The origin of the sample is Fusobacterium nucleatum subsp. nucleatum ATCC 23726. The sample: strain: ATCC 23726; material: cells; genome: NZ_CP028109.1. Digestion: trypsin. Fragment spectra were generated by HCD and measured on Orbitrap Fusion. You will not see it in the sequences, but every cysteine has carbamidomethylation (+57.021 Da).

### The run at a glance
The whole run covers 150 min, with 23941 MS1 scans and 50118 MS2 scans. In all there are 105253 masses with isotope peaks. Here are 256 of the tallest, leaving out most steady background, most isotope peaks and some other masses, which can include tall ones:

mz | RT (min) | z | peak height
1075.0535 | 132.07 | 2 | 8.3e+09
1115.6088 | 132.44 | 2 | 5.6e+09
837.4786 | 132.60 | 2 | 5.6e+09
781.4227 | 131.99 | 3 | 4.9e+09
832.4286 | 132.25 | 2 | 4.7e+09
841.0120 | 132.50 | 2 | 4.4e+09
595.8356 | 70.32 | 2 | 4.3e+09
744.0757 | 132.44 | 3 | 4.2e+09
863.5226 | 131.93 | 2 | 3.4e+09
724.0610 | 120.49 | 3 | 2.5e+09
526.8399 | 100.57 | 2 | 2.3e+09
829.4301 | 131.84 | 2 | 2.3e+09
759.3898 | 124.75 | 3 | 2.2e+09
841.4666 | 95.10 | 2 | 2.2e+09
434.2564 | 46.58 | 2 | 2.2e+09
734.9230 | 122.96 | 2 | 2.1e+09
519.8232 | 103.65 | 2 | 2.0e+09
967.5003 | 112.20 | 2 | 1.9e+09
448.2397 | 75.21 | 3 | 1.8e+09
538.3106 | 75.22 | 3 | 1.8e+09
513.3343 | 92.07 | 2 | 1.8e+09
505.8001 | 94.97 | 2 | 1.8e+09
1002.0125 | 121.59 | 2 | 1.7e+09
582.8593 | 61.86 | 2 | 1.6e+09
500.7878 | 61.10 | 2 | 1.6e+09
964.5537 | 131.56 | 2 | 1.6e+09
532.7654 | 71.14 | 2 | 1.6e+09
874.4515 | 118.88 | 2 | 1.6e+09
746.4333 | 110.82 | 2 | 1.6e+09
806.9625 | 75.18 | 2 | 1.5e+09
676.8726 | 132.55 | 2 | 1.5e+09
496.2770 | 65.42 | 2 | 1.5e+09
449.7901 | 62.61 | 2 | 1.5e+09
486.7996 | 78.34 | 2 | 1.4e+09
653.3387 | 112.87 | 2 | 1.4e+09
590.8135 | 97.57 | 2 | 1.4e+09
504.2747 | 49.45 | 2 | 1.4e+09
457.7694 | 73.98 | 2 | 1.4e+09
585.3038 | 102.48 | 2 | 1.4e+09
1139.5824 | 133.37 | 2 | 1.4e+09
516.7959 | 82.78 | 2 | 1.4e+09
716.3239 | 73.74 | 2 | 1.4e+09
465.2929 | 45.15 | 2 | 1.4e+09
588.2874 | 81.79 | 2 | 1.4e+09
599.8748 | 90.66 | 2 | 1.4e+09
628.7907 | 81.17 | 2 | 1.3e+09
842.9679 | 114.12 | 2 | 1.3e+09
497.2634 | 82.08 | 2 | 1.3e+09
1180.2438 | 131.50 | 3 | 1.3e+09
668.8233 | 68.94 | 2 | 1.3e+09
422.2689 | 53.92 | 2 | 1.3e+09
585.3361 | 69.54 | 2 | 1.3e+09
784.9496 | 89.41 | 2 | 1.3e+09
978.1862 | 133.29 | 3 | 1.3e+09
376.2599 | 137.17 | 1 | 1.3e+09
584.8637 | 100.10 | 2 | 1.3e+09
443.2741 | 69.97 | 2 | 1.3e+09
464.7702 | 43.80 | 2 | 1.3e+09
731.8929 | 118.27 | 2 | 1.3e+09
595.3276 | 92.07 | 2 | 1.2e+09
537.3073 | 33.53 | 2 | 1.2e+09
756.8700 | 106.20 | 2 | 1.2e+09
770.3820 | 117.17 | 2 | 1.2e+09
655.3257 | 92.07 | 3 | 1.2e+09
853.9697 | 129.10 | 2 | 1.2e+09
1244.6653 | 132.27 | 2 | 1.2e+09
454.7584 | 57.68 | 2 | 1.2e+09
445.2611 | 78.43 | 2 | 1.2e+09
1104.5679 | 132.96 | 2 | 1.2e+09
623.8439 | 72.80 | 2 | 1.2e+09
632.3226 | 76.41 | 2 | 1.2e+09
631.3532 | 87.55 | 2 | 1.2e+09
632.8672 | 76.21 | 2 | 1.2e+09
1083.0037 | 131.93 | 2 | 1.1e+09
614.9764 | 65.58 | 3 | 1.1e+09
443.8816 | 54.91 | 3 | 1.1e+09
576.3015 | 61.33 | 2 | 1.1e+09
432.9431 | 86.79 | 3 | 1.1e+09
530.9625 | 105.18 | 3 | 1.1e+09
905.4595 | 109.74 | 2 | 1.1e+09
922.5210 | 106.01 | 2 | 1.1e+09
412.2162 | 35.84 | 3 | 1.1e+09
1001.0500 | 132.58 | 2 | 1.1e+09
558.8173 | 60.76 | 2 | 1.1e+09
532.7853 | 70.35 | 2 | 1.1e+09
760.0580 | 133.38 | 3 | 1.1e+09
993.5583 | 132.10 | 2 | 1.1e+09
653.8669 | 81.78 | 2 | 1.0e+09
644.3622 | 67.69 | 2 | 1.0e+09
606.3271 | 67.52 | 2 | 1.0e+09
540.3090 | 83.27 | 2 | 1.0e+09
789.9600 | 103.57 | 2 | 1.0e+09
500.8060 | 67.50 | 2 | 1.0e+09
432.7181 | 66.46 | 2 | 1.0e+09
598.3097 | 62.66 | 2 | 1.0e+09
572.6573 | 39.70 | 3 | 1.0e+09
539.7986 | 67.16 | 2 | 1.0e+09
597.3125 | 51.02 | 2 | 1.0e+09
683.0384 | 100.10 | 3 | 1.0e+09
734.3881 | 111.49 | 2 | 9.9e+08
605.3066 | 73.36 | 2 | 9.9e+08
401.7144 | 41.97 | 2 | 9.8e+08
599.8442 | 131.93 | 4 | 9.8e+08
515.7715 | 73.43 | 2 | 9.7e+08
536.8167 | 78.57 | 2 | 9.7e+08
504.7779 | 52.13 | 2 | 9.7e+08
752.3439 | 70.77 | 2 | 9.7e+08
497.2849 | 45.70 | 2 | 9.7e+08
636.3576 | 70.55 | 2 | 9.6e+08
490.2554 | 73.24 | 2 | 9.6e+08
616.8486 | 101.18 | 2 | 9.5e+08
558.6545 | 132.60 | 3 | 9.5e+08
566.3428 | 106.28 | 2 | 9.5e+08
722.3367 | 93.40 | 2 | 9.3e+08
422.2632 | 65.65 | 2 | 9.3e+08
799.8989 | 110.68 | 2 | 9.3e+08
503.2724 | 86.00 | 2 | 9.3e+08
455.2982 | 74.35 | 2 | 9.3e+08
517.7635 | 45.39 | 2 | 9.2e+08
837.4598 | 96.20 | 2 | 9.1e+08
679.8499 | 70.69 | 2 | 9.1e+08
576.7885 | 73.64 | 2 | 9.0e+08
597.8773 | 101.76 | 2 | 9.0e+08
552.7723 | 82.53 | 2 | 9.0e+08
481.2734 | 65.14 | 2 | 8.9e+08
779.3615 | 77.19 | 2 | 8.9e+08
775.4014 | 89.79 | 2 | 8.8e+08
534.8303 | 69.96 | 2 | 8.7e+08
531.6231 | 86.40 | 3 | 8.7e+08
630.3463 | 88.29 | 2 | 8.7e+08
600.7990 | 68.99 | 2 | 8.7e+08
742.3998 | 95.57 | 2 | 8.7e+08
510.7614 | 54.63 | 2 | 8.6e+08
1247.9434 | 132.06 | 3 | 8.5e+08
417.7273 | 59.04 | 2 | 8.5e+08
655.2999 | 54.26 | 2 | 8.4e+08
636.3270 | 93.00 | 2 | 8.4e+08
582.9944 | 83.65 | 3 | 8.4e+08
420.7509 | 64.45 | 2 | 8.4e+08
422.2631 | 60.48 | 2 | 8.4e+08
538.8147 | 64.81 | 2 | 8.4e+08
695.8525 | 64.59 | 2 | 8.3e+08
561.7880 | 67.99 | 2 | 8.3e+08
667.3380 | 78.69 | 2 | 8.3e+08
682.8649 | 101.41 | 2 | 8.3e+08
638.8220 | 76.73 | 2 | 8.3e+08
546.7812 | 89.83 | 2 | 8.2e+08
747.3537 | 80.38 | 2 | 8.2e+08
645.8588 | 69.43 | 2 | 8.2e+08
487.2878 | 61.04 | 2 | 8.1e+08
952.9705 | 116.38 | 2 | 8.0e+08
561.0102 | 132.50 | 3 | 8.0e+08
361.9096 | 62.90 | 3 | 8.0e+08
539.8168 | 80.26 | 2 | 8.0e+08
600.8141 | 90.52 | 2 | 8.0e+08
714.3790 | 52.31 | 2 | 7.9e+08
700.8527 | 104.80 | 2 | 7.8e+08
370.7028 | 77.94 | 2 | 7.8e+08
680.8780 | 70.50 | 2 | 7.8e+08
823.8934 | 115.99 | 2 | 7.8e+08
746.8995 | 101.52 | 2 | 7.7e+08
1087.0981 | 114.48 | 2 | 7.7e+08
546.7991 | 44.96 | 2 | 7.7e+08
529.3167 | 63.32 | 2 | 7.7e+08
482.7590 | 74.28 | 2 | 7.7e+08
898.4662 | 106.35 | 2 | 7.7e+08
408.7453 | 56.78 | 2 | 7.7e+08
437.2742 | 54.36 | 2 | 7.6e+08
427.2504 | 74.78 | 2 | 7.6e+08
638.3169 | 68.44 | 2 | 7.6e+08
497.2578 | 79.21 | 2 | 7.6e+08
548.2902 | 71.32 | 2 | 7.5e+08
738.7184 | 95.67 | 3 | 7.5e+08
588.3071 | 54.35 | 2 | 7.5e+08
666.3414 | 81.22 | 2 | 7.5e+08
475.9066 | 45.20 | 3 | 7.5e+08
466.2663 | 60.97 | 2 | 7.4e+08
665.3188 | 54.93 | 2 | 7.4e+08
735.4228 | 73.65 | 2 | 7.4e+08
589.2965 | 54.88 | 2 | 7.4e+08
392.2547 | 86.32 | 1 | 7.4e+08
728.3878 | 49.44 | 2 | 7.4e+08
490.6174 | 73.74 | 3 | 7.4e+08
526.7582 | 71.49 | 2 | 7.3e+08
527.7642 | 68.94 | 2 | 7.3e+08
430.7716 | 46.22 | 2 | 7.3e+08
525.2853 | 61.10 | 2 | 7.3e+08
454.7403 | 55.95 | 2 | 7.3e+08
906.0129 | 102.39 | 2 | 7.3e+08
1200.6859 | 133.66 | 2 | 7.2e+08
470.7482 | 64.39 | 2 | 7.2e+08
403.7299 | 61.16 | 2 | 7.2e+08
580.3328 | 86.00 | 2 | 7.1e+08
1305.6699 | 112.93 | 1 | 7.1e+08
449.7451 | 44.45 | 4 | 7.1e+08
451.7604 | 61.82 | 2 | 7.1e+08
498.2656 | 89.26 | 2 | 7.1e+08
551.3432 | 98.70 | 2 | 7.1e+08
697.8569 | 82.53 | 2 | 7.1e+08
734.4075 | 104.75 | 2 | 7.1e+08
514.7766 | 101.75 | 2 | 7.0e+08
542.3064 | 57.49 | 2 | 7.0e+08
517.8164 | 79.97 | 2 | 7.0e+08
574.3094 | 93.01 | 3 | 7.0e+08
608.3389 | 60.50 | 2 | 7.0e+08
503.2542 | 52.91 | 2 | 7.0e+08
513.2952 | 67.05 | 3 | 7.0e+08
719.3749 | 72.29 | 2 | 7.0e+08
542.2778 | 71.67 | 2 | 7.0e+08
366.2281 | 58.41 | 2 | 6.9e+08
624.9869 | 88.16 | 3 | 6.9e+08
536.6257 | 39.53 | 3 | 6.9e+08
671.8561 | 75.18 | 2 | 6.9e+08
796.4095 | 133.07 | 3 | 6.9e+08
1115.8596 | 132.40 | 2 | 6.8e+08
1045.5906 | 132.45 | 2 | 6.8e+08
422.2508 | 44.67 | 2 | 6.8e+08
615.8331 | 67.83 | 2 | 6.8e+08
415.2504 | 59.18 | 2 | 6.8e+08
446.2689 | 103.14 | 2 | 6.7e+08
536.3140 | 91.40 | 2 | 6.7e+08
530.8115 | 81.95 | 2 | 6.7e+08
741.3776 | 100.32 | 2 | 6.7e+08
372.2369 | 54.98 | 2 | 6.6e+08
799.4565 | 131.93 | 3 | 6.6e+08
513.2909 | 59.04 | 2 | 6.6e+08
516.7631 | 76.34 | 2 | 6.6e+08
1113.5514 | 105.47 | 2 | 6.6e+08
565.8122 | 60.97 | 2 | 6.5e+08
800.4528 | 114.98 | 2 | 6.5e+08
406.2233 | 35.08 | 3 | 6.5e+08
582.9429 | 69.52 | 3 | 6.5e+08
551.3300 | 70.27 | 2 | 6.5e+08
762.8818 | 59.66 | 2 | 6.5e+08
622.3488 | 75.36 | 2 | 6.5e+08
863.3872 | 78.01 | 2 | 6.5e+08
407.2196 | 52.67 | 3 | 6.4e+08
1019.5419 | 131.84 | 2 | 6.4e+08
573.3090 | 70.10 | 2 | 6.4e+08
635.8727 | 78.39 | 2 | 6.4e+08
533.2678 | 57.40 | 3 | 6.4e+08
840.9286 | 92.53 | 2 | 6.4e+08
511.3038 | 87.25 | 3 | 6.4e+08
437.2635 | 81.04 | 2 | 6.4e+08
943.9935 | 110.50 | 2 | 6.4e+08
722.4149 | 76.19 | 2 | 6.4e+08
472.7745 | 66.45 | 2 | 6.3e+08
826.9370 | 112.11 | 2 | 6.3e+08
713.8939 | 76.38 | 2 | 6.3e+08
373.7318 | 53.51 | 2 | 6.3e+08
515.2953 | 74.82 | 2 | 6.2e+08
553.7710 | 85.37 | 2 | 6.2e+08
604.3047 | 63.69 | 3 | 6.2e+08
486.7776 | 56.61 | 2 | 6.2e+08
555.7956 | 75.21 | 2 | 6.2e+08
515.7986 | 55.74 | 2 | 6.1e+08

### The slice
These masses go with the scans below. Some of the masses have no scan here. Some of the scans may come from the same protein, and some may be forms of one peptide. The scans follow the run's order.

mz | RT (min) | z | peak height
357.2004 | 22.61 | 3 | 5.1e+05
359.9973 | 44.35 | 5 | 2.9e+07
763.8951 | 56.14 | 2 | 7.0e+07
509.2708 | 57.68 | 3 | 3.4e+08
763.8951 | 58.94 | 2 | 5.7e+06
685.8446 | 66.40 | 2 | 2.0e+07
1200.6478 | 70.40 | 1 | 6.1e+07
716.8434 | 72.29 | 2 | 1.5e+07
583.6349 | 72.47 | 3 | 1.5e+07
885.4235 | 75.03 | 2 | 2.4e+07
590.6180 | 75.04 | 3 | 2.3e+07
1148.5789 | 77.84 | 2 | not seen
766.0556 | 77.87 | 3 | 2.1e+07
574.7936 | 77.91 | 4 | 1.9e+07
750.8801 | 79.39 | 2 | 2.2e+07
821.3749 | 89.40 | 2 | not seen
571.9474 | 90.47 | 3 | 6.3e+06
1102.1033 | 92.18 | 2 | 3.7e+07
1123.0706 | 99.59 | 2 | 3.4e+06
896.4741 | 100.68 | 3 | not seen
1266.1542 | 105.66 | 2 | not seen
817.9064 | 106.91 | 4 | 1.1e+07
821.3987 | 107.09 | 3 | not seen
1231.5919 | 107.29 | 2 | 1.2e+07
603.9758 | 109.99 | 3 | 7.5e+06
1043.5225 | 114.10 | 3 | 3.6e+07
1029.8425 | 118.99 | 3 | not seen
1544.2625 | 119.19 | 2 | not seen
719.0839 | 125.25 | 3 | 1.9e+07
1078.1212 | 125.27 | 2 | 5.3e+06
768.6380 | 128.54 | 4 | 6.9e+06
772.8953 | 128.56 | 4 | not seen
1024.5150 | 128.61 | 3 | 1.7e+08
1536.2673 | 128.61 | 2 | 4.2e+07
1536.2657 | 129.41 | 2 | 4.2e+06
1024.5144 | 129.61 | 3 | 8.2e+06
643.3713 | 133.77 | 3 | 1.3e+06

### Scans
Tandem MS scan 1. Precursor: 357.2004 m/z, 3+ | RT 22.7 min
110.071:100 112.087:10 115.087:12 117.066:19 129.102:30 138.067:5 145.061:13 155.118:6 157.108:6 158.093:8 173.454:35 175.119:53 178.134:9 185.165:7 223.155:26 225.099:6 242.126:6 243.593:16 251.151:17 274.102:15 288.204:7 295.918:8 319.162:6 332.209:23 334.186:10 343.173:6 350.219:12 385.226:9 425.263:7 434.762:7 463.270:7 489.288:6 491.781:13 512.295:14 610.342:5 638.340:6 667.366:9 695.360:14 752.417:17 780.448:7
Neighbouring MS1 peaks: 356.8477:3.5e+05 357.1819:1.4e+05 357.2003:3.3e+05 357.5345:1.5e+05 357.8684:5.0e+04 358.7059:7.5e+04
Fragment matches:
175.119: y1 +R
288.204: y2 +L
425.263: y3 +H
512.295: y4 +S
385.226: y6 2+ +TR
434.762: y7 2+ +V
463.270: y8 2+ +G
491.781: y9 2+ +G
145.061: b2 +SG
157.108: y1-H2O
158.093: y1-NH3
752.417: y6-NH3
117.066: a2
223.155: internal-HL-CO
225.099: internal-SH
251.151: internal-HL
110.071: immonium H
112.087: immonium R-NH3
Proposed sequence: SGGVTRSHLR (99%)

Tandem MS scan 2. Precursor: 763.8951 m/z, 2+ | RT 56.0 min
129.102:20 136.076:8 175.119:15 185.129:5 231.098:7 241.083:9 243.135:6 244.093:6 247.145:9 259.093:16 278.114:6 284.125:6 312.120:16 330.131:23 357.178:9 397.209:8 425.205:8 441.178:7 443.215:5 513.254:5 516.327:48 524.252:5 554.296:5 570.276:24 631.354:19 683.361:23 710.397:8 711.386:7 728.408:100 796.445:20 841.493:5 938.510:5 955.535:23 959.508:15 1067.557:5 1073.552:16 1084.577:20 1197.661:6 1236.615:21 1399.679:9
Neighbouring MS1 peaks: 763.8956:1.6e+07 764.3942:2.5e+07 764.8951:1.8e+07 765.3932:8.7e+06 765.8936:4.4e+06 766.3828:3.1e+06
Fragment matches:
175.119: y1 +R
516.327: y4 +NVK
631.354: y5 +N[Deamidated]
728.408: y6 +P
841.493: y7 +I
955.535: y8 +N
1084.577: y9 +E
1197.661: y10 +I
259.093: b2 +EE
330.131: b3 +A
443.215: b4 +I
711.386: y6-NH3
938.510: y8-NH3
1067.557: y9-NH3
241.083: b2-H2O
312.120: b3-H2O
425.205: b4-H2O
231.098: a2
185.129: internal-AI
243.135: internal-IE
244.093: internal-EN
357.178: internal-IEN
554.296: internal-PN[Deamidated]NVK
Proposed sequence: EEAIENIPN[Deamidated]NVKR (45%); or EEALENIPN[Deamidated]NVKR (45%)
The I/L forms fit the peaks equally well.

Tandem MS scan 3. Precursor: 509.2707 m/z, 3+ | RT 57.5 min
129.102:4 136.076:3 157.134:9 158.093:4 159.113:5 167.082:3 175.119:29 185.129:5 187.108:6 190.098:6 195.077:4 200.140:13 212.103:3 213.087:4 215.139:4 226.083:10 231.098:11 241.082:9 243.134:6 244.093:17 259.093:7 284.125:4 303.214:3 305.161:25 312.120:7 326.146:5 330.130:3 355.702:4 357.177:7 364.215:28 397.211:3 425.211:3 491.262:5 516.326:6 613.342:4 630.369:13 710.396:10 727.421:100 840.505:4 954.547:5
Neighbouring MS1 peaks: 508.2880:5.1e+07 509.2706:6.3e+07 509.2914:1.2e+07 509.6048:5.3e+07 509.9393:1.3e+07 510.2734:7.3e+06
Fragment matches:
175.119: y1 +R
303.214: y2 +K
516.326: y4 +NV
630.369: y5 +N
727.421: y6 +P
364.215: y6 2+
840.505: y7 +I
954.547: y8 +N
259.093: b2 +EE
330.130: b3 +A
158.093: y1-NH3
613.342: y5-NH3
710.396: y6-NH3
355.702: y6-NH3 2+
241.082: b2-H2O
312.120: b3-H2O
231.098: a2
157.134: internal-AI-CO
185.129: internal-AI
212.103: internal-PN
215.139: internal-IE-CO
226.083: internal-EN-H2O
243.134: internal-IE
244.093: internal-EN
326.146: internal-PNN
357.177: internal-IEN
Proposed sequence: EEAIENIPNNVKR (50%); or EEALENIPNNVKR (50%)
The I/L forms fit the peaks equally well.

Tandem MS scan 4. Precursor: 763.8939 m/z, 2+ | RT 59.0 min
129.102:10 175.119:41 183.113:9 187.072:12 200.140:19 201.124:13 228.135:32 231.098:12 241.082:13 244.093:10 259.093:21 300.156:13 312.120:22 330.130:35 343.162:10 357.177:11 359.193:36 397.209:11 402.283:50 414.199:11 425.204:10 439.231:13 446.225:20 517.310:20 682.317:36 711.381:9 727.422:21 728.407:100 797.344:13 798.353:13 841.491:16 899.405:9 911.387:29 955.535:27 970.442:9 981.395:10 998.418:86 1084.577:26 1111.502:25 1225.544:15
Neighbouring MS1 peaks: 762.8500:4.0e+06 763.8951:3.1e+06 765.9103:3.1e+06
Fragment matches:
175.119: y1 +R
402.283: y3 +VK
517.310: y4 +N[Deamidated]
728.407: y6 +PN
841.491: y7 +I
955.535: y8 +N
1084.577: y9 +E
259.093: b2 +EE
330.130: b3 +A
711.381: y6-NH3
241.082: b2-H2O
312.120: b3-H2O
425.204: b4-H2O
231.098: a2
200.140: internal-NI-CO
228.135: internal-NI
244.093: internal-EN
357.177: internal-IEN
439.231: internal-NIPN
Proposed sequence: EEAIENIPNN[Deamidated]VKR (50%); or EEALENIPNN[Deamidated]VKR (50%)
The I/L forms fit the peaks equally well.

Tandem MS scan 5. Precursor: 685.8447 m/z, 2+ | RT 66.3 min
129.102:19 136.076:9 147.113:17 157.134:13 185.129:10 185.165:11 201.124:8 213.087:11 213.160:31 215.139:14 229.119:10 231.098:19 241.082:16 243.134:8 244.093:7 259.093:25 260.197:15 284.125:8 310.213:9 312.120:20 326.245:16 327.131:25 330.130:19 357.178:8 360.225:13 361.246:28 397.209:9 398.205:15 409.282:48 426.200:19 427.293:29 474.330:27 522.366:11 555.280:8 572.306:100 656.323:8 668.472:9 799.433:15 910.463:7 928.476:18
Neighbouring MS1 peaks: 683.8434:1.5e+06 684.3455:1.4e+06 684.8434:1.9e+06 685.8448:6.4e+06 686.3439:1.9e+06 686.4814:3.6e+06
Fragment matches:
147.113: y1 +K
360.225: y3 +NV
572.306: y5 +PN[Deamidated]
799.433: y7 +NI
928.476: y8 +E
259.093: b2 +EE
330.130: b3 +A
129.102: y1-H2O
555.280: y5-NH3
910.463: y8-H2O
241.082: b2-H2O
312.120: b3-H2O
231.098: a2
327.131: internal-PN[Deamidated]N
357.178: internal-IEN
426.200: internal-PN[Deamidated]NV
Proposed sequence: EEAIENIPN[Deamidated]NVK (45%); or EEALENIPN[Deamidated]NVK (45%)
The I/L forms fit the peaks equally well.

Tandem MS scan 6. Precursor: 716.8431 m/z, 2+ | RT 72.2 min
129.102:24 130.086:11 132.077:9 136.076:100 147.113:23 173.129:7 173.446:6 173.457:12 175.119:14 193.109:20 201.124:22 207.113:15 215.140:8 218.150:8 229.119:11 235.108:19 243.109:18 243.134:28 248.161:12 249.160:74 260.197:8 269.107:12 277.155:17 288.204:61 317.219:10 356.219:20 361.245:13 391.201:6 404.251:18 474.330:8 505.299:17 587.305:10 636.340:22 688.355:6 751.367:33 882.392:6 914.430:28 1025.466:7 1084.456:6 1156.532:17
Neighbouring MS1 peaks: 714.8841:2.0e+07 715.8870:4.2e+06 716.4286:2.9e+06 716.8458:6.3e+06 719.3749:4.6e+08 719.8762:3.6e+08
Fragment matches:
147.113: y1 +K
260.197: y2 +L
317.219: y3 +G
404.251: y4 +S
505.299: y5 +T
636.340: y6 +M
751.367: y7 +D
914.430: y8 +Y
1156.532: y10 +NQ
277.155: b2 +YL
391.201: b3 +N
129.102: y1-H2O
130.086: y1-NH3
1025.466: y9-NH3
249.160: a2
243.109: internal-NQ
136.076: immonium Y
Proposed sequence: YLNQYDMTSGLK (99%)

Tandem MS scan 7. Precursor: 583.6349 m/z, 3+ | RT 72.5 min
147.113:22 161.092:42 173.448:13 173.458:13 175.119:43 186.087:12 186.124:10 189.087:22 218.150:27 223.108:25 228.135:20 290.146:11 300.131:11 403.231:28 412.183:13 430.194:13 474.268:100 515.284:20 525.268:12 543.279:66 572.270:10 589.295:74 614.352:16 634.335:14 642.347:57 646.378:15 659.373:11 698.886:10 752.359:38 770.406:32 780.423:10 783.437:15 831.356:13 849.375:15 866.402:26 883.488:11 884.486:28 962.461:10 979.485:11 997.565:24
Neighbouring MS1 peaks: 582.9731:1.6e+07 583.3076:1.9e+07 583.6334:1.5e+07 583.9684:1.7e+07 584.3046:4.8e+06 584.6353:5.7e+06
Fragment matches:
175.119: y1 +R
290.146: y2 +D
403.231: y3 +I
474.268: y4 +A
589.295: y5 +N[Deamidated]
752.359: y6 +Y
866.402: y7 +N
979.485: y8 +L
186.124: b2 +KG
430.194: b4 +DE
543.279: b5 +I
642.347: b6 +V
770.406: b7 +Q
883.488: b8 +L
572.270: y5-NH3
849.375: y7-NH3
962.461: y8-NH3
412.183: b4-H2O
525.268: b5-H2O
515.284: a5
614.352: a6
228.135: internal-VQ
Proposed sequence: KGDEIVQLNYN[Deamidated]AIDR (99%)

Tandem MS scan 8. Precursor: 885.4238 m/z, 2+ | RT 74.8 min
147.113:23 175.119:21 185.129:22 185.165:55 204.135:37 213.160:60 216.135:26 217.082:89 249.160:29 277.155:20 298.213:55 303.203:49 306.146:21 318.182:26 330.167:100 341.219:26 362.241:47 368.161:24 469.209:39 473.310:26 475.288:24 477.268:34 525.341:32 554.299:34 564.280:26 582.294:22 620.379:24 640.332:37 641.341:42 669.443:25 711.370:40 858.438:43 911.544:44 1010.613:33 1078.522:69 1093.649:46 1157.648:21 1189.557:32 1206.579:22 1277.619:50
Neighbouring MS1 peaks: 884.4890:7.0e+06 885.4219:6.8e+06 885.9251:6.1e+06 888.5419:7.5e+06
Fragment matches:
147.113: y1 +K
362.241: y3 +SK
477.268: y4 +D
640.332: y5 +Y
711.370: y6 +A
858.438: y7 +F
1078.522: y9 +GY
1206.579: y10 +Q
1277.619: y11 +A
217.082: b2 +TD
330.167: b3 +L
1189.557: y10-NH3
368.161: internal-GYF
Proposed sequence: TDLYAQGYFAYDSKK (99%)

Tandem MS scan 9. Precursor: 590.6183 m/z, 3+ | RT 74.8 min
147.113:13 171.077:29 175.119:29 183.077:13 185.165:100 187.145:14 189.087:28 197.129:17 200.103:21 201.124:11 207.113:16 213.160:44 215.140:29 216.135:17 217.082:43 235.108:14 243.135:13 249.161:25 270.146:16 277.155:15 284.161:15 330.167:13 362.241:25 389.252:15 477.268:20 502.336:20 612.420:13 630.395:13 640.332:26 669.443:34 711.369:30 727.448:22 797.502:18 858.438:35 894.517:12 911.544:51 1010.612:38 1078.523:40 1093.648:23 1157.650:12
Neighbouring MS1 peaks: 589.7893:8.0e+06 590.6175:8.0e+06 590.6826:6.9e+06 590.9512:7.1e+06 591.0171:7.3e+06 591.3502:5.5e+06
The same neutral mass as scan 8, at another charge and at about the same time. Recurring here: that scan's b3, y1, y3, y4, y5, y6, y7 and y9.
Fragment matches:
147.113: y1 +K
362.241: y3 +SK
477.268: y4 +D
640.332: y5 +Y
711.369: y6 +A
858.438: y7 +F
1078.523: y9 +GY
217.082: b2 +TD
330.167: b3 +L
189.087: a2
Proposed sequence: TDLYAQGYFAYDSKK (99%)
Likely co-fragmented peptide: LVVSTIM[Oxidation]VNQGPVLKR, charge 3, m/z 590.68; its peaks: y1 175.119, b2 213.160, y5 612.420, y6 669.443, y7 797.502, y8 911.544, y9 1010.612, y10 1157.650

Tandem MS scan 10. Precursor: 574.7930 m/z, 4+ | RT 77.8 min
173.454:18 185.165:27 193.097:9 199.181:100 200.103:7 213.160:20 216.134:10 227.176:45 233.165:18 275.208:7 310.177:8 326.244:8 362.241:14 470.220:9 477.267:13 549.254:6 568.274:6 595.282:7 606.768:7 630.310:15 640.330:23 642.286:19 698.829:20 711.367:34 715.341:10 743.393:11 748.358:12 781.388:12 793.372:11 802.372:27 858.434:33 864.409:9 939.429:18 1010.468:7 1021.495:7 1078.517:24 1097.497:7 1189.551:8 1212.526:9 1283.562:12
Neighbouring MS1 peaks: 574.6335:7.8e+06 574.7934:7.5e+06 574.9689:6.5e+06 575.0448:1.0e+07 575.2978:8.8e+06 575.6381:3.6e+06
Compared with scan 9, this peptide measures about 526.31 Da heavier. Shared peaks include that scan's y3, y4, y5, y6, y7 and y9. Shifted by that mass: that scan's b2 to 743.393 (b7 here).
Fragment matches:
275.208: y2 +KK
362.241: y3 +S
477.267: y4 +D
640.330: y5 +Y
711.367: y6 +A
858.434: y7 +F
1021.495: y8 +Y
1078.517: y9 +G
227.176: b2 +II
743.393: b7
1189.551: y10-NH3
595.282: y10-NH3 2+
630.310: y11-H2O 2+
199.181: a2
200.103: internal-AQ
216.134: internal-SK
Proposed sequence: IIGDKTDLYAQGYFAYDSKK (99%)

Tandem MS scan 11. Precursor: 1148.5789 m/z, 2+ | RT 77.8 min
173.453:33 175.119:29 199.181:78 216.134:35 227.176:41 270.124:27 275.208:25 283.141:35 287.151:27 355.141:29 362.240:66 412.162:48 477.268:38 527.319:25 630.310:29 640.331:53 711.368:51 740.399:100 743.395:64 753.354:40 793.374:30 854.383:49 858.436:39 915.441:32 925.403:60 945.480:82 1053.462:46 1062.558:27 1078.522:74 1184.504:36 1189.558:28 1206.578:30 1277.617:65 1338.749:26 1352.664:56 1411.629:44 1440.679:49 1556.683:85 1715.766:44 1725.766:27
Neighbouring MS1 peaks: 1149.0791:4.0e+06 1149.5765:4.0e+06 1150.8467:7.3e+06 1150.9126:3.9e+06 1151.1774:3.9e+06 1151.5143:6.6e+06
Same neutral mass as scan 10, in a different charge state and at about the same time. Shared peaks include that scan's b7, y2, y3, y4, y5, y6, y7 and y9.
Fragment matches:
275.208: y2 +KK
362.240: y3 +S
477.268: y4 +D
640.331: y5 +Y
711.368: y6 +A
858.436: y7 +F
1078.522: y9 +GY
1206.578: y10 +Q
1277.617: y11 +A
1440.679: y12 +Y
227.176: b2 +II
527.319: b5 +GDK
743.395: b7 +TD
1189.558: y10-NH3
630.310: y11-H2O 2+
199.181: a2
216.134: internal-SK
Proposed sequence: IIGDKTDLYAQGYFAYDSKK (99%)

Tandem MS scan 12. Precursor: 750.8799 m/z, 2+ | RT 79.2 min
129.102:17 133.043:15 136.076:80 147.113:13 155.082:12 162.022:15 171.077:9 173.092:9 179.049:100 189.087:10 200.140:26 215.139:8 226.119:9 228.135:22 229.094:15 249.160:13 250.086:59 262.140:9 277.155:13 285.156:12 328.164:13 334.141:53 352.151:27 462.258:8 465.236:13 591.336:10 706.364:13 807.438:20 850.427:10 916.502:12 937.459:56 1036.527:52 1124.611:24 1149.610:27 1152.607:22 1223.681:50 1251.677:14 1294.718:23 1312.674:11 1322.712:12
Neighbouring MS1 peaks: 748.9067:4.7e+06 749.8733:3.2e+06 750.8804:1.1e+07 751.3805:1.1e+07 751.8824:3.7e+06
Fragment matches:
179.049: y1 +C
250.086: y2 +A
850.427: y7
937.459: y8 +S
1036.527: y9 +V
1149.610: y10 +L
1312.674: y11 +Y
189.087: b2 +ST
352.151: b3 +Y
465.236: b4 +L
807.438: b7 +VSR
1152.607: b10 +PTF
1251.677: b11 +V
1322.712: b12 +A
171.077: b2-H2O
334.141: b3-H2O
1124.611: a10
1223.681: a11
1294.718: a12
249.160: internal-YL-CO
277.155: internal-YL
133.043: immonium C(cam)
136.076: immonium Y
Proposed sequence: STYLVSRPTFVAC (99%)

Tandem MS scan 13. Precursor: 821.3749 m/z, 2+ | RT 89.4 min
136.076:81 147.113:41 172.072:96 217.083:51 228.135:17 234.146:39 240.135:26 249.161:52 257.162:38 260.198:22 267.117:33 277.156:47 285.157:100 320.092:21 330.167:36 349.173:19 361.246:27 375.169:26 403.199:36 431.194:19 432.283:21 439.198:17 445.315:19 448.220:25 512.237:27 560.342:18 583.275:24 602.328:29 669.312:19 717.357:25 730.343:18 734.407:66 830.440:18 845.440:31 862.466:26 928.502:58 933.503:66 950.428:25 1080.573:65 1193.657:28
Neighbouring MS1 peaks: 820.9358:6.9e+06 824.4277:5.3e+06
Relative to scan 8, the neutral mass is about 128.10 Da lighter. Shared peaks include scan 8's b2, b3 and y1. Shifted by that mass: scan 8's y3 to 234.146 (y2 here), y4 to 349.173 (y3 here), y5 to 512.237 (y4 here), y6 to 583.275 (y5 here), y7 to 730.343 (y6 here).
Fragment matches:
147.113: y1 +K
234.146: y2 +S
349.173: y3 +D
512.237: y4 +Y
583.275: y5 +A
730.343: y6 +F
950.428: y8 +GY
217.083: b2 +TD
330.167: b3 +L
439.198: internal-GYFA
136.076: immonium Y
Proposed sequence: TDLYAQGYFAYDSK (99%)

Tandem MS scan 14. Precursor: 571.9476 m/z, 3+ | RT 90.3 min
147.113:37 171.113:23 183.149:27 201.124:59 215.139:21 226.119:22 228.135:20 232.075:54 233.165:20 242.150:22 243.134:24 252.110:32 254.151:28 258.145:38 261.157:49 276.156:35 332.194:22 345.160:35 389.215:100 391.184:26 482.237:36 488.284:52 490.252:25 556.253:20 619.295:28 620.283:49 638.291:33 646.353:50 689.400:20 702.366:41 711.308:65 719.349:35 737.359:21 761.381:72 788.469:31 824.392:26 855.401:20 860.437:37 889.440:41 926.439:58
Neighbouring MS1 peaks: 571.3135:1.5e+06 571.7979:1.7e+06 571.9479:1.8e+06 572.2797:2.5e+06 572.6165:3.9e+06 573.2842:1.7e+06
Fragment matches:
147.113: y1 +K
261.157: y2 +N
332.194: y3 +A
389.215: y4 +G
488.284: y5 +V
646.353: y7 +GT
761.381: y8 +D
889.440: y10 +GA
232.075: b2 +AC
345.160: b3 +L
228.135: internal-GLG
242.150: internal-LGA
258.145: internal-GTV
Proposed sequence: ACLFYGLGADGTVGANK (99%)
Likely co-fragmented peptide: GGHVDATVLGALEVDEK, charge 3, m/z 570.63; its peaks: b3 252.110, y2 276.156, y3 391.184, y4 490.252, y5 619.295, b7 638.291, b8 737.359, y8 860.437

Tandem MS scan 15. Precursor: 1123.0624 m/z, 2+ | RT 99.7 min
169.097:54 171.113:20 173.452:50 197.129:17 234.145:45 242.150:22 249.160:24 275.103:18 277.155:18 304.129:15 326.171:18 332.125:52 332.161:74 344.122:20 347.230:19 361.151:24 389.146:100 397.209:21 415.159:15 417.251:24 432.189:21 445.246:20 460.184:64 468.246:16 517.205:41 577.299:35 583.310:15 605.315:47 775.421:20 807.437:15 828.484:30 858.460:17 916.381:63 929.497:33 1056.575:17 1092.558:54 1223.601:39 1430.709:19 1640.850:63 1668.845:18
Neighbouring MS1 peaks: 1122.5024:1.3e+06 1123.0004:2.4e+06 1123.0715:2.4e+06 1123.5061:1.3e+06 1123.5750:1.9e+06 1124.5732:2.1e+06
Fragment matches:
577.299: y5
807.437: b7
1668.845: b15
1223.601: y11-NH3
1640.850: a15
Proposed sequence: STYLVSRPTFVACSVPAYLN (50%)

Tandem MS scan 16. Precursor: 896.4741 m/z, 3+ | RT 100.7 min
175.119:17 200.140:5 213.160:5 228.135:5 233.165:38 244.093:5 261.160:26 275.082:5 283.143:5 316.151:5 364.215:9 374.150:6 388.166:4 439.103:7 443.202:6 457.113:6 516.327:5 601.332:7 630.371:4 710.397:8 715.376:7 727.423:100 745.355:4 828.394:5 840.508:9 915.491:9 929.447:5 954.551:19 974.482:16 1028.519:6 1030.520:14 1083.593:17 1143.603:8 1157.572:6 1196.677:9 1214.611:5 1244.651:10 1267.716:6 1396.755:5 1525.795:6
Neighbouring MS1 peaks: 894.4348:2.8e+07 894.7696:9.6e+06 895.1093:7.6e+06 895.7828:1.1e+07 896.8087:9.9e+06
Fragment matches:
175.119: y1 +R
516.327: y4 +NVK
630.371: y5 +N
727.423: y6 +P
364.215: y6 2+
840.508: y7 +I
954.551: y8 +N
1083.593: y9 +E
1196.677: y10 +L
1267.716: y11 +A
1396.755: y12 +E
1525.795: y13 +E
261.160: b2 +FL
710.397: y6-NH3
233.165: a2
200.140: internal-LN-CO
228.135: internal-LN
244.093: internal-EN
275.082: internal-NC
374.150: internal-NCV
388.166: internal-LNC
Proposed sequence: FLLNCVWTKEEALENIPNNVKR (99%)

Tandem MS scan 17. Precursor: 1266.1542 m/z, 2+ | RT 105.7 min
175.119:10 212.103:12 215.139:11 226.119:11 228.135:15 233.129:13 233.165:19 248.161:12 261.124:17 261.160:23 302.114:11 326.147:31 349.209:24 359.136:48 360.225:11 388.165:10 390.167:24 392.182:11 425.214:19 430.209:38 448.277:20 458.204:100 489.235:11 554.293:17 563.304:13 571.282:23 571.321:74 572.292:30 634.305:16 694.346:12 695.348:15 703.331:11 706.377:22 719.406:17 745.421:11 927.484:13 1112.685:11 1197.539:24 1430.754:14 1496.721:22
Relative to scan 16, this peptide measures about 156.11 Da lighter. Shared peaks include that scan's b2. Moved by the same mass: scan 16's y4 to 360.225 (y3 here), y6 to 571.321 (y5 here), y9 to 927.484 (y8 here).
Fragment matches:
360.225: y3 +NVK
571.321: y5 +PN
927.484: y8 +ENI
261.160: b2 +FL
554.293: y5-NH3
233.165: a2
Proposed sequence: FLLNCVWTKEEALENIPNNVK (60%)

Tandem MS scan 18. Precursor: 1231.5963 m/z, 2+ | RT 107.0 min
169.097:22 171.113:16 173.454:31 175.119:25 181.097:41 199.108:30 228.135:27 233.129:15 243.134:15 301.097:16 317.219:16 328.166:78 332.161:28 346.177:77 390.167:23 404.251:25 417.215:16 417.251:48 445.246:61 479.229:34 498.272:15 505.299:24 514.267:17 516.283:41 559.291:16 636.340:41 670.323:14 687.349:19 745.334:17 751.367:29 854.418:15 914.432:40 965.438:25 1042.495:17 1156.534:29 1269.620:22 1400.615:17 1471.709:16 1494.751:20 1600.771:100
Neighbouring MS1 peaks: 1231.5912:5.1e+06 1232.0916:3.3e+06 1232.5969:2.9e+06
Relative to scan 6, this peptide measures about 1029.51 Da heavier. Shared peaks include that scan's y3, y4, y5, y6, y7, y8 and y10.
Fragment matches:
317.219: y3 +GLK
404.251: y4 +S
505.299: y5 +T
636.340: y6 +M
751.367: y7 +D
914.432: y8 +Y
1042.495: y9 +Q
1156.534: y10 +N
1269.620: y11 +L
1600.771: y14 +PAY
199.108: b2 +PT
346.177: b3 +F
445.246: b4 +V
516.283: b5 +A
965.438: y17-NH3 2+
181.097: b2-H2O
328.166: b3-H2O
498.272: b5-H2O
745.334: b7-H2O
171.113: a2
417.251: a4
169.097: internal-PA
228.135: internal-LN
332.161: internal-PAY
559.291: internal-PAYLN
687.349: internal-PAYLNQ
Proposed sequence: PTFVACSVPAYLNQYDMTSGLK (99%)

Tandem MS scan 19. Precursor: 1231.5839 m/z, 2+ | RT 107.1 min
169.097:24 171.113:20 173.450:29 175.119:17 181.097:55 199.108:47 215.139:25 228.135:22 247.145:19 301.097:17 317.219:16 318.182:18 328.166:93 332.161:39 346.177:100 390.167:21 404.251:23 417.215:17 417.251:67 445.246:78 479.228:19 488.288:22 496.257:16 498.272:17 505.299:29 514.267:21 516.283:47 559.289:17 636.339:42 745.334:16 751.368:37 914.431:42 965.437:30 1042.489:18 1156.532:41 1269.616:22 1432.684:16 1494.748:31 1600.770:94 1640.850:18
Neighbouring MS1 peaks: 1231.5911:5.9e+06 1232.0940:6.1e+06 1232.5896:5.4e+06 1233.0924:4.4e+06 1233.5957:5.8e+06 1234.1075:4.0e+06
Same precursor as scan 18 and at about the same time. The peaks in common include scan 18's y5, y6, y7, y8, y9, y10, y11 and y14.
Fragment matches:
317.219: y3 +GLK
404.251: y4 +S
505.299: y5 +T
636.339: y6 +M
751.368: y7 +D
914.431: y8 +Y
1042.489: y9 +Q
1156.532: y10 +N
1269.616: y11 +L
1432.684: y12 +Y
1600.770: y14 +PA
199.108: b2 +PT
346.177: b3 +F
445.246: b4 +V
516.283: b5 +A
965.437: y17-NH3 2+
181.097: b2-H2O
328.166: b3-H2O
498.272: b5-H2O
745.334: b7-H2O
171.113: a2
318.182: a3
417.251: a4
488.288: a5
169.097: internal-PA
228.135: internal-LN
247.145: internal-FV
332.161: internal-PAY
559.289: internal-PAYLN
Proposed sequence: PTFVACSVPAYLNQYDMTSGLK (99%)

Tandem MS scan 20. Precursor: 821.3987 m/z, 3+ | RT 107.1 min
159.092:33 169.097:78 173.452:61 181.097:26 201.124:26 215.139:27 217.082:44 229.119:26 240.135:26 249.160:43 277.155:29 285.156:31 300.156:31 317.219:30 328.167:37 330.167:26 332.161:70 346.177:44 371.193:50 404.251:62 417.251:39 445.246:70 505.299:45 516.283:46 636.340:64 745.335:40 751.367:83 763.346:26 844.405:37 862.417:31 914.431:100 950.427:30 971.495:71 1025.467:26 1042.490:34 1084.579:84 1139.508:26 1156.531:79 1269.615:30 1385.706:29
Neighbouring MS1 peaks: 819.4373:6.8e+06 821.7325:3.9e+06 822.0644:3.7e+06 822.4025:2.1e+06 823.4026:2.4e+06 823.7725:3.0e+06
Same neutral mass as scan 18, at another charge and at about the same time. Recurring here: scan 18's y4, y5, y6, y7, y8, y9, y10 and y11.
Fragment matches:
317.219: y3 +GLK
404.251: y4 +S
505.299: y5 +T
636.340: y6 +M
751.367: y7 +D
914.431: y8 +Y
1042.490: y9 +Q
1156.531: y10 +N
1269.615: y11 +L
346.177: b3 +PTF
445.246: b4 +V
516.283: b5 +A
763.346: b7 +CS
862.417: b8 +V
1025.467: y9-NH3
1139.508: y10-NH3
181.097: b2-H2O
328.167: b3-H2O
745.335: b7-H2O
844.405: b8-H2O
417.251: a4
169.097: internal-PA
249.160: internal-YL-CO
277.155: internal-YL
332.161: internal-PAY
Proposed sequence: PTFVACSVPAYLNQYDMTSGLK (99%)

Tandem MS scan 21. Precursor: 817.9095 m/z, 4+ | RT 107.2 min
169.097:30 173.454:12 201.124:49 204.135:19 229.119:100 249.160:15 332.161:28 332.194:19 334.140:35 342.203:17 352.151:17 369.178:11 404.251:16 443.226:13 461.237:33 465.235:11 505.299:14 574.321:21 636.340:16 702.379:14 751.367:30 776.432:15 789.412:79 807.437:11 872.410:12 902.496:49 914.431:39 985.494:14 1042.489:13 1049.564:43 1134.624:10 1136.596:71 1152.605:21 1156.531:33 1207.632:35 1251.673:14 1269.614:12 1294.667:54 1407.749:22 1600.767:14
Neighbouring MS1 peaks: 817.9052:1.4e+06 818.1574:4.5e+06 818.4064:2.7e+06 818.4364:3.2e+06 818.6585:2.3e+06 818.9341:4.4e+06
Compared with scan 18, the neutral mass is about 806.43 Da heavier. Shared peaks include scan 18's y5, y6, y7, y8, y9, y10, y11 and y14. Shifted by that mass: scan 18's b3 to 1152.605 (b10 here), b4 to 1251.673 (b11 here).
Fragment matches:
404.251: y4
505.299: y5 +T
636.340: y6 +M
751.367: y7 +D
914.431: y8 +Y
1042.489: y9 +Q
1156.531: y10 +N
1269.614: y11 +L
1600.767: y14 +PAY
352.151: b3 +STY
465.235: b4 +L
807.437: b7 +VSR
1152.605: b10 +PTF
1251.673: b11 +V
334.140: b3-H2O
332.161: internal-PAY
Proposed sequence: STYLVSRPTFVACSVPAYLNQYDMTSGLK (99%)
Likely co-fragmented peptide: VELSASFLSQIEQGK, charge 2, m/z 818.43; its peaks: y2 204.135, b2 229.119, y3 332.194, b3 342.203, y4 461.237, y5 574.321, y6 702.379, y7 789.412, y8 902.496, y9 1049.564, y10 1136.596, y11 1207.632, y12 1294.667, y13 1407.749

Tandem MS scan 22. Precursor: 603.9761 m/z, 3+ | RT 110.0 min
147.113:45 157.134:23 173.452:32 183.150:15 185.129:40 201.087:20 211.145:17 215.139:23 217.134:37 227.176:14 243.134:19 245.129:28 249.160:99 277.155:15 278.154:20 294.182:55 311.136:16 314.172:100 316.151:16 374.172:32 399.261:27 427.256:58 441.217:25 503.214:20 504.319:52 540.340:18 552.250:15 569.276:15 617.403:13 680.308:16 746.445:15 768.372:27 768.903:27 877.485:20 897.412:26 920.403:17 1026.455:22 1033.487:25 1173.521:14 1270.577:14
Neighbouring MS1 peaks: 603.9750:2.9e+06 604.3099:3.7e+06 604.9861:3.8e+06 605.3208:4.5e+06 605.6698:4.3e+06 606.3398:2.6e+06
Fragment matches:
147.113: y1 +K
278.154: y2 +M
441.217: y3 +Y
569.276: y4 +Q
768.372: y6 +AQ
897.412: y7 +E
1026.455: y8 +E
1173.521: y9 +F
1270.577: y10 +P
185.129: b2 +LA
314.172: b3 +E
427.256: b4 +I
540.340: b5 +I
552.250: y4-NH3
680.308: y5-NH3
157.134: a2
399.261: a4
183.150: internal-IP-CO
201.087: internal-AE
211.145: internal-IP
215.139: internal-EI-CO
217.134: internal-PF-CO
227.176: internal-II
243.134: internal-EI
245.129: internal-PF
374.172: internal-PFE
503.214: internal-PFEE
Proposed sequence: LAEIIPFEEAQQYMK (99%)

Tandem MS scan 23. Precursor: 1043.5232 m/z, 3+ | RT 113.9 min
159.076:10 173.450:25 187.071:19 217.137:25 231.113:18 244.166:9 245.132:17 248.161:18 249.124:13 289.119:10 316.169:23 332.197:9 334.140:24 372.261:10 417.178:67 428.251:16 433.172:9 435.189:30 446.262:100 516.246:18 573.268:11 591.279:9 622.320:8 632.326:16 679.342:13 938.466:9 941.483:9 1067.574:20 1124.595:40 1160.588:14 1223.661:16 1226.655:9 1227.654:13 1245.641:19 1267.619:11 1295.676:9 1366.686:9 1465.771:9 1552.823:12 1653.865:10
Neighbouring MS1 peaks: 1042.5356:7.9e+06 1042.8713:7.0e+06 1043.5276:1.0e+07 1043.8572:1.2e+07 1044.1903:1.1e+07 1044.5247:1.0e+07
Fragment matches: none
Proposed sequence: not identified

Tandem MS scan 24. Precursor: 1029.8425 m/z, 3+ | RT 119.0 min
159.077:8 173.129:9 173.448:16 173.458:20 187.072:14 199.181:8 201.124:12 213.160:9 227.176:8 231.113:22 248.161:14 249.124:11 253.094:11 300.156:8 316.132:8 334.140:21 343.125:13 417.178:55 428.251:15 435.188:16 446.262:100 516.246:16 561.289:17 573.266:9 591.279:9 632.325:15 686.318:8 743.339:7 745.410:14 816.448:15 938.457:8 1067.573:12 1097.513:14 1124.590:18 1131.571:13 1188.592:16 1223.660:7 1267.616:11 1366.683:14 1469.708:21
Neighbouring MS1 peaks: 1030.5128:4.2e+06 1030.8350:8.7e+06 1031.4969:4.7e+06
Fragment matches:
248.161: y2 +TK
446.262: y4 +PT
561.289: y5 +D
632.325: y6 +A
745.410: y7 +L
816.448: y8 +A
1131.571: y11 +PAM[Oxidation]
1188.592: y12 +G
187.072: b2 +DA
334.140: b3 +F
435.188: b4 +T
591.279: b6 +VG
428.251: y4-H2O
1067.573: y11-CH4SO
1124.590: y12-CH4SO
1223.660: y13-CH4SO
316.132: b3-H2O
417.178: b4-H2O
516.246: b5-H2O
573.266: b6-H2O
159.077: a2
173.129: internal-TV-CO
201.124: internal-TV
213.160: internal-IV
231.113: internal-FT-H2O
249.124: internal-FT
300.156: internal-LAD
Proposed sequence: DAFTVGIVDDVTHTSLEVGPAM[Oxidation]ALADPTTK (90%)

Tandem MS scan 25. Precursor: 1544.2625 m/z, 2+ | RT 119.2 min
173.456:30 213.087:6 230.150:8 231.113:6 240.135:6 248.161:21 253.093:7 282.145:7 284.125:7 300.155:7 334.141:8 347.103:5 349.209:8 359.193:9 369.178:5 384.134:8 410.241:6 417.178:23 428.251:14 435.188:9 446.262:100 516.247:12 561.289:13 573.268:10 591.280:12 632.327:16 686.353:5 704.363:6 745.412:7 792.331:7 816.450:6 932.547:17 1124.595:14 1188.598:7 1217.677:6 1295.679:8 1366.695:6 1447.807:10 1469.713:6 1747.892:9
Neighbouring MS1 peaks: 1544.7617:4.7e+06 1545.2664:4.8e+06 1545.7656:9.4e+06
The same neutral mass as scan 24, at another charge and at about the same time. The peaks in common include that scan's b6, y2, y4, y5, y6, y7, y8 and y12.
Fragment matches:
248.161: y2 +TK
349.209: y3 +T
446.262: y4 +P
561.289: y5 +D
632.327: y6 +A
745.412: y7 +L
816.450: y8 +A
1188.598: y12
334.141: b3 +DAF
435.188: b4 +T
591.280: b6 +VG
704.363: b7 +I
230.150: y2-H2O
428.251: y4-H2O
1124.595: y12-CH4SO
417.178: b4-H2O
516.247: b5-H2O
573.268: b6-H2O
686.353: b7-H2O
213.087: internal-DP
284.125: internal-ADP
300.155: internal-LAD
Proposed sequence: DAFTVGIVDDVTHTSLEVGPAM[Oxidation]ALADPTTK (90%)

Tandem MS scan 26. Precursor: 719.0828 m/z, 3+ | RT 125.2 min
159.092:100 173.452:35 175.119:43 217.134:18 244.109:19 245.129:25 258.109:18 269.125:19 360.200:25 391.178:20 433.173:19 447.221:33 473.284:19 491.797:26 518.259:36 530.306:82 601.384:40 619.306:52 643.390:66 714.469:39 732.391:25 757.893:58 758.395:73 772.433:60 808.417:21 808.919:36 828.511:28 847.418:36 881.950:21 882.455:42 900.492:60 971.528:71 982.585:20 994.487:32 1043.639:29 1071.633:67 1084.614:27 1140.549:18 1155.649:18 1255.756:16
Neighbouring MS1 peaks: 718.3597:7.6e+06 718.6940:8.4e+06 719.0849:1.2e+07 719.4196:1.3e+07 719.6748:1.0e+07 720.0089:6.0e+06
Fragment matches:
175.119: y1 +R
360.200: y3 +GQ
473.284: y4 +L
530.306: y5 +G
643.390: y6 +I
772.433: y7 +E
900.492: y8 +Q
971.528: y9 +A
1084.614: y10 +L
1155.649: y11 +A
601.384: b5
714.469: b6 +I
828.511: b7 +N
1071.633: b10 +ATA
1255.756: b12 +LA
982.585: b9-H2O
491.797: b9-H2O 2+
1043.639: a10
258.109: internal-QE
Proposed sequence: ARLFIINATALAQEIGLGQR (99%)

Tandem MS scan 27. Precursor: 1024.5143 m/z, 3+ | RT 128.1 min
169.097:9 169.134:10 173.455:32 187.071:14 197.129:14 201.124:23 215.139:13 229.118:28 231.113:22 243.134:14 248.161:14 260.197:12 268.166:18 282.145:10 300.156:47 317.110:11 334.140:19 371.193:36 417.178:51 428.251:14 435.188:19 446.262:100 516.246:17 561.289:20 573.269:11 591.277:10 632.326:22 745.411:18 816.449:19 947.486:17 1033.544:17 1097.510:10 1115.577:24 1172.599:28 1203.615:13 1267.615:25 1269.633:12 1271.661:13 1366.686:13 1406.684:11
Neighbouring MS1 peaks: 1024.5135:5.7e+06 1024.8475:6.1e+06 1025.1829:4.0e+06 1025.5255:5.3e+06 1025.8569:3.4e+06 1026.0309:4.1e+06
Compared with scan 24, the neutral mass is about 15.98 Da lighter. The peaks in common include that scan's b4, b6, y2, y4, y5, y6, y7 and y8. Moved by the same mass: that scan's y11 to 1115.577, y12 to 1172.599.
Fragment matches:
248.161: y2 +TK
446.262: y4 +PT
561.289: y5 +D
632.326: y6 +A
745.411: y7 +L
816.449: y8 +A
947.486: y9 +M
1115.577: y11 +PA
1172.599: y12 +G
1271.661: y13 +V
1269.633: y25 2+
187.071: b2 +DA
334.140: b3 +F
435.188: b4 +T
591.277: b6 +VG
428.251: y4-H2O
417.178: b4-H2O
516.246: b5-H2O
573.269: b6-H2O
169.097: internal-PA
201.124: internal-TV
215.139: internal-LE-CO
243.134: internal-LE
Proposed sequence: DAFTVGIVDDVTHTSLEVGPAMALADPTTK (99%)
Likely co-fragmented peptide: DLAAIAMSYGHIYVAQVSM[Oxidation]GANQQQFIK, charge 3, m/z 1024.18; its peaks: b2 229.118, y2 260.197, b3 300.156, b4 371.193, y9 1033.544, y11 1267.615, y12 1366.686, b13 1406.684

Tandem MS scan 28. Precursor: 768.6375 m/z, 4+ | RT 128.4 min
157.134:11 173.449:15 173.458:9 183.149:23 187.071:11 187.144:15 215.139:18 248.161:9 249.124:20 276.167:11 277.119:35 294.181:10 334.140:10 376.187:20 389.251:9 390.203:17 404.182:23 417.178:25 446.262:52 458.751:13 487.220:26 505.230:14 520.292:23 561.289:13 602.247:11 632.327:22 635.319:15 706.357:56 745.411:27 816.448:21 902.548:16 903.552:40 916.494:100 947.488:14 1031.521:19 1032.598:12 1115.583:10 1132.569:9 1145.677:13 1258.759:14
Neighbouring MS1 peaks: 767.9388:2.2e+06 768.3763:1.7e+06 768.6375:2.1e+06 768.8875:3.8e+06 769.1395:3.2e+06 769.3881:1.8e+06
Same neutral mass as scan 27, at another charge and at about the same time. The peaks in common include scan 27's y2, y4, y5, y6, y7, y8, y9 and y11.
Fragment matches:
248.161: y2 +TK
446.262: y4 +PT
561.289: y5 +D
632.327: y6 +A
745.411: y7 +L
816.448: y8 +A
947.488: y9 +M
1115.583: y11 +PA
187.071: b2 +DA
334.140: b3 +F
417.178: b4-H2O
Proposed sequence: DAFTVGIVDDVTHTSLEVGPAMALADPTTK (90%)

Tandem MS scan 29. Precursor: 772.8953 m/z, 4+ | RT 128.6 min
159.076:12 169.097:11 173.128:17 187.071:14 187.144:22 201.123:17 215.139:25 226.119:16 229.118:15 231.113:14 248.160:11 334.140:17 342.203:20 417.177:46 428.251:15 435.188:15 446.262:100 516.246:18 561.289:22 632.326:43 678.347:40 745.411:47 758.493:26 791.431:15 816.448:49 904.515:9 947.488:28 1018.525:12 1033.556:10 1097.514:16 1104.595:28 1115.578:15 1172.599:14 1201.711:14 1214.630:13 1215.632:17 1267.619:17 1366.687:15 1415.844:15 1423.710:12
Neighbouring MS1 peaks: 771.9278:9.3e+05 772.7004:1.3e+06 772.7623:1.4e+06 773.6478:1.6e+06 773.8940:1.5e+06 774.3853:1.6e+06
Fragment matches:
248.160: y2 +TK
446.262: y4 +PT
561.289: y5 +D
632.326: y6 +A
745.411: y7 +L
816.448: y8 +A
947.488: y9 +M
1018.525: y10 +A
1115.578: y11 +P
1172.599: y12 +G
187.071: b2 +DA
334.140: b3 +F
435.188: b4 +T
428.251: y4-H2O
417.177: b4-H2O
516.246: b5-H2O
159.076: a2
169.097: internal-PA
173.128: internal-TV-CO
201.123: internal-TV
226.119: internal-GPA
229.118: internal-EV
342.203: internal-LEV
Proposed sequence: DAFTVGIVDDVTH[Oxidation]TSLEVGPAMALADPTTK with an M+1 precursor (90%)

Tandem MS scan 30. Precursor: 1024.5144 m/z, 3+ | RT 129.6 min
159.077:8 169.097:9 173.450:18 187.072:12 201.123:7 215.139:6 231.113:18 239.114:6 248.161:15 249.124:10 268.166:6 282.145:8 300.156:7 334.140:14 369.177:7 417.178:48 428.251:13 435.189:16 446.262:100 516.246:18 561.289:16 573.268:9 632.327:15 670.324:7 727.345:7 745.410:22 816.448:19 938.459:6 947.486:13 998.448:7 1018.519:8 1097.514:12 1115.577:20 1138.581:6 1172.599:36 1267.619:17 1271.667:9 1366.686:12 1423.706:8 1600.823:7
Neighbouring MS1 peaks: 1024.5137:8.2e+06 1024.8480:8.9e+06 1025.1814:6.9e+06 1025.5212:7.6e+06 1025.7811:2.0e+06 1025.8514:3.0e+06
The same precursor as scan 27, but 2 min later. Recurring here: scan 27's y5, y6, y7, y8, y9, y11, y12 and y13.
Fragment matches:
248.161: y2 +TK
446.262: y4 +PT
561.289: y5 +D
632.327: y6 +A
745.410: y7 +L
816.448: y8 +A
947.486: y9 +M
1018.519: y10 +A
1115.577: y11 +P
1172.599: y12 +G
1271.667: y13 +V
1600.823: y16 +SLE
187.072: b2 +DA
334.140: b3 +F
435.189: b4 +T
428.251: y4-H2O
417.178: b4-H2O
516.246: b5-H2O
573.268: b6-H2O
159.077: a2
169.097: internal-PA
201.123: internal-TV
231.113: internal-FT-H2O
239.114: internal-TH
249.124: internal-FT
300.156: internal-LAD
Proposed sequence: DAFTVGIVDDVTHTSLEVGPAMALADPTTK (99%)

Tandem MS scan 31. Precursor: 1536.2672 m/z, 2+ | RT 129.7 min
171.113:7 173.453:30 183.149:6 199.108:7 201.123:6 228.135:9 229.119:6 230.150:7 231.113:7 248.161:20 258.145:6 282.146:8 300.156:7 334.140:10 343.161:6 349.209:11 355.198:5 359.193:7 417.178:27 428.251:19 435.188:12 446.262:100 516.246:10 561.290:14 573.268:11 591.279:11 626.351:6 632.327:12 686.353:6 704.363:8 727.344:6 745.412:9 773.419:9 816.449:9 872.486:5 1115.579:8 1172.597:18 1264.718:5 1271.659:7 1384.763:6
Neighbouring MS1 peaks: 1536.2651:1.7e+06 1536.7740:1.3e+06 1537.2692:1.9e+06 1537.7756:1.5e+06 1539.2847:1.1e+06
Same neutral mass as scan 28, at another charge. Shared peaks include scan 28's b3, y2, y4, y5, y6, y7, y8 and y11.
Fragment matches:
248.161: y2 +TK
349.209: y3 +T
446.262: y4 +P
561.290: y5 +D
632.327: y6 +A
745.412: y7 +L
816.449: y8 +A
1115.579: y11 +PAM
1172.597: y12 +G
1271.659: y13 +V
334.140: b3 +DAF
435.188: b4 +T
591.279: b6 +VG
704.363: b7 +I
230.150: y2-H2O
428.251: y4-H2O
417.178: b4-H2O
516.246: b5-H2O
573.268: b6-H2O
686.353: b7-H2O
171.113: internal-GI
199.108: internal-PT
201.123: internal-TV
229.119: internal-EV
258.145: internal-TVG
300.156: internal-LAD
Proposed sequence: DAFTVGIVDDVTHTSLEVGPAMALADPTTK (90%)

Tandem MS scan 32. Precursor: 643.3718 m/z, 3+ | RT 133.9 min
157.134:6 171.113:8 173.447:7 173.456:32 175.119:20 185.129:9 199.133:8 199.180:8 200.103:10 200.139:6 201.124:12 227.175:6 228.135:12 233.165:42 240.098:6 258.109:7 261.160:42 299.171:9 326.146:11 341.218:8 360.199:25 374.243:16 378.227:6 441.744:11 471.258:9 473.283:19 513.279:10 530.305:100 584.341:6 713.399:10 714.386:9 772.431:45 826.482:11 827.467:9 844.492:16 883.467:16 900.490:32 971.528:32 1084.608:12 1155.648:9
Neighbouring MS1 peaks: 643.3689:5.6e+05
Relative to scan 26, the neutral mass is about 227.13 Da lighter. Shared peaks include that scan's y3, y4, y5, y7, y8, y9, y10 and y11. Shifted by that mass: scan 26's b5 to 374.243 (b3 here), b10 to 844.492 (b8 here).
Fragment matches:
175.119: y1 +R
360.199: y3 +GQ
473.283: y4 +L
530.305: y5 +G
772.431: y7 +EI
900.490: y8 +Q
971.528: y9 +A
1084.608: y10 +L
1155.648: y11 +A
261.160: b2 +LF
374.243: b3 +I
844.492: b8
513.279: y5-NH3
883.467: y8-NH3
441.744: y8-H2O 2+
584.341: b5-NH3
826.482: b8-H2O
827.467: b8-NH3
233.165: a2
157.134: internal-AL-CO
171.113: internal-IG
185.129: internal-AL
199.180: internal-II-CO
200.103: internal-AQ
200.139: internal-IN-CO
227.175: internal-II
228.135: internal-IN
240.098: internal-QE-H2O
258.109: internal-QE
299.171: internal-INA
341.218: internal-IIN
Proposed sequence: LFIINATALAQEIGLGQR (99%)

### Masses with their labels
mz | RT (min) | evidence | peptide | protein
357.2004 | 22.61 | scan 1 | SGGVTRSHLR | nifJ
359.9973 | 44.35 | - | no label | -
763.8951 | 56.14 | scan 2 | EEAIENIPN[Deamidated]NVKR (I or L uncertain) | nifJ
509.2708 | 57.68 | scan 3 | EEAIENIPNNVKR (I or L uncertain) | nifJ
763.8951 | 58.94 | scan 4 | EEAIENIPNN[Deamidated]VKR (I or L uncertain) | nifJ
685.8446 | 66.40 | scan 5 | EEAIENIPN[Deamidated]NVK (I or L uncertain) | nifJ
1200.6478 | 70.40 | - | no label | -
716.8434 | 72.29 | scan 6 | YLNQYDMTSGLK | nifJ
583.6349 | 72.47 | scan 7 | KGDEIVQLNYN[Deamidated]AIDR | nifJ
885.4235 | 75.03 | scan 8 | TDLYAQGYFAYDSKK | nifJ
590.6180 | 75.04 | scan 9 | TDLYAQGYFAYDSKK | nifJ
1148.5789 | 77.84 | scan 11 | IIGDKTDLYAQGYFAYDSKK | nifJ
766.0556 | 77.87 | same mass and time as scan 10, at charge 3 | IIGDKTDLYAQGYFAYDSKK | nifJ
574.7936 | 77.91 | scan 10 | IIGDKTDLYAQGYFAYDSKK | nifJ
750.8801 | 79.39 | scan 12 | STYLVSRPTFVAC | nifJ
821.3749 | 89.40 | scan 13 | TDLYAQGYFAYDSK | nifJ
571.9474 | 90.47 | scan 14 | ACLFYGLGADGTVGANK | nifJ
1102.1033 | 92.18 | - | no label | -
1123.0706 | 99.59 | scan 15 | STYLVSRPTFVACSVPAYLN (uncertain) | nifJ, if the peptide is right
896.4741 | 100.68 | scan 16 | FLLNCVWTKEEALENIPNNVKR | nifJ
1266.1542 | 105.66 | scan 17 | FLLNCVWTKEEALENIPNNVK (uncertain) | nifJ, if the peptide is right
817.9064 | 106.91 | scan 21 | STYLVSRPTFVACSVPAYLNQYDMTSGLK | nifJ
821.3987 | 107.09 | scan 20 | PTFVACSVPAYLNQYDMTSGLK | nifJ
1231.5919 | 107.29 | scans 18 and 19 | PTFVACSVPAYLNQYDMTSGLK | nifJ
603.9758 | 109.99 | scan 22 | LAEIIPFEEAQQYMK | nifJ
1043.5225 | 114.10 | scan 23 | no label | -
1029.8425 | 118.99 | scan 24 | DAFTVGIVDDVTHTSLEVGPAM[Oxidation]ALADPTTK | nifJ
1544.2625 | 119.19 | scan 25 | DAFTVGIVDDVTHTSLEVGPAM[Oxidation]ALADPTTK | nifJ
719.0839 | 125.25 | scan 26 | ARLFIINATALAQEIGLGQR | nifJ
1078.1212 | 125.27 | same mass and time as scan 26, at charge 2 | ARLFIINATALAQEIGLGQR | nifJ
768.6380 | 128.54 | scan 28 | DAFTVGIVDDVTHTSLEVGPAMALADPTTK | nifJ
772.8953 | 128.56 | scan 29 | DAFTVGIVDDVTH[Oxidation]TSLEVGPAMALADPTTK with an M+1 precursor | nifJ
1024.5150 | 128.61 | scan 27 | DAFTVGIVDDVTHTSLEVGPAMALADPTTK | nifJ
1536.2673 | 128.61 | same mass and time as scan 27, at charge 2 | DAFTVGIVDDVTHTSLEVGPAMALADPTTK | nifJ
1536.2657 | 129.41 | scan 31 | DAFTVGIVDDVTHTSLEVGPAMALADPTTK | nifJ
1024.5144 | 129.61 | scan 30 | DAFTVGIVDDVTHTSLEVGPAMALADPTTK | nifJ
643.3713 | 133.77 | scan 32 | LFIINATALAQEIGLGQR | nifJ

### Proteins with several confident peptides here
- Scans 1, 2, 3, 4, 5, 6, 7, 8, 9, 10, 11, 12, 13, 14, 16, 18, 19, 20, 21, 22, 24, 25, 26, 27, 28, 29, 30, 31 and 32: 17 peptides of Pyruvate synthase (nifJ, D5RD18). These scans cover residues 388-434, 439-468, 476-504, 509-530, 537-556, 568-582 and 592-606 of its 1188 residues. Scans 15 and 17 may belong here too.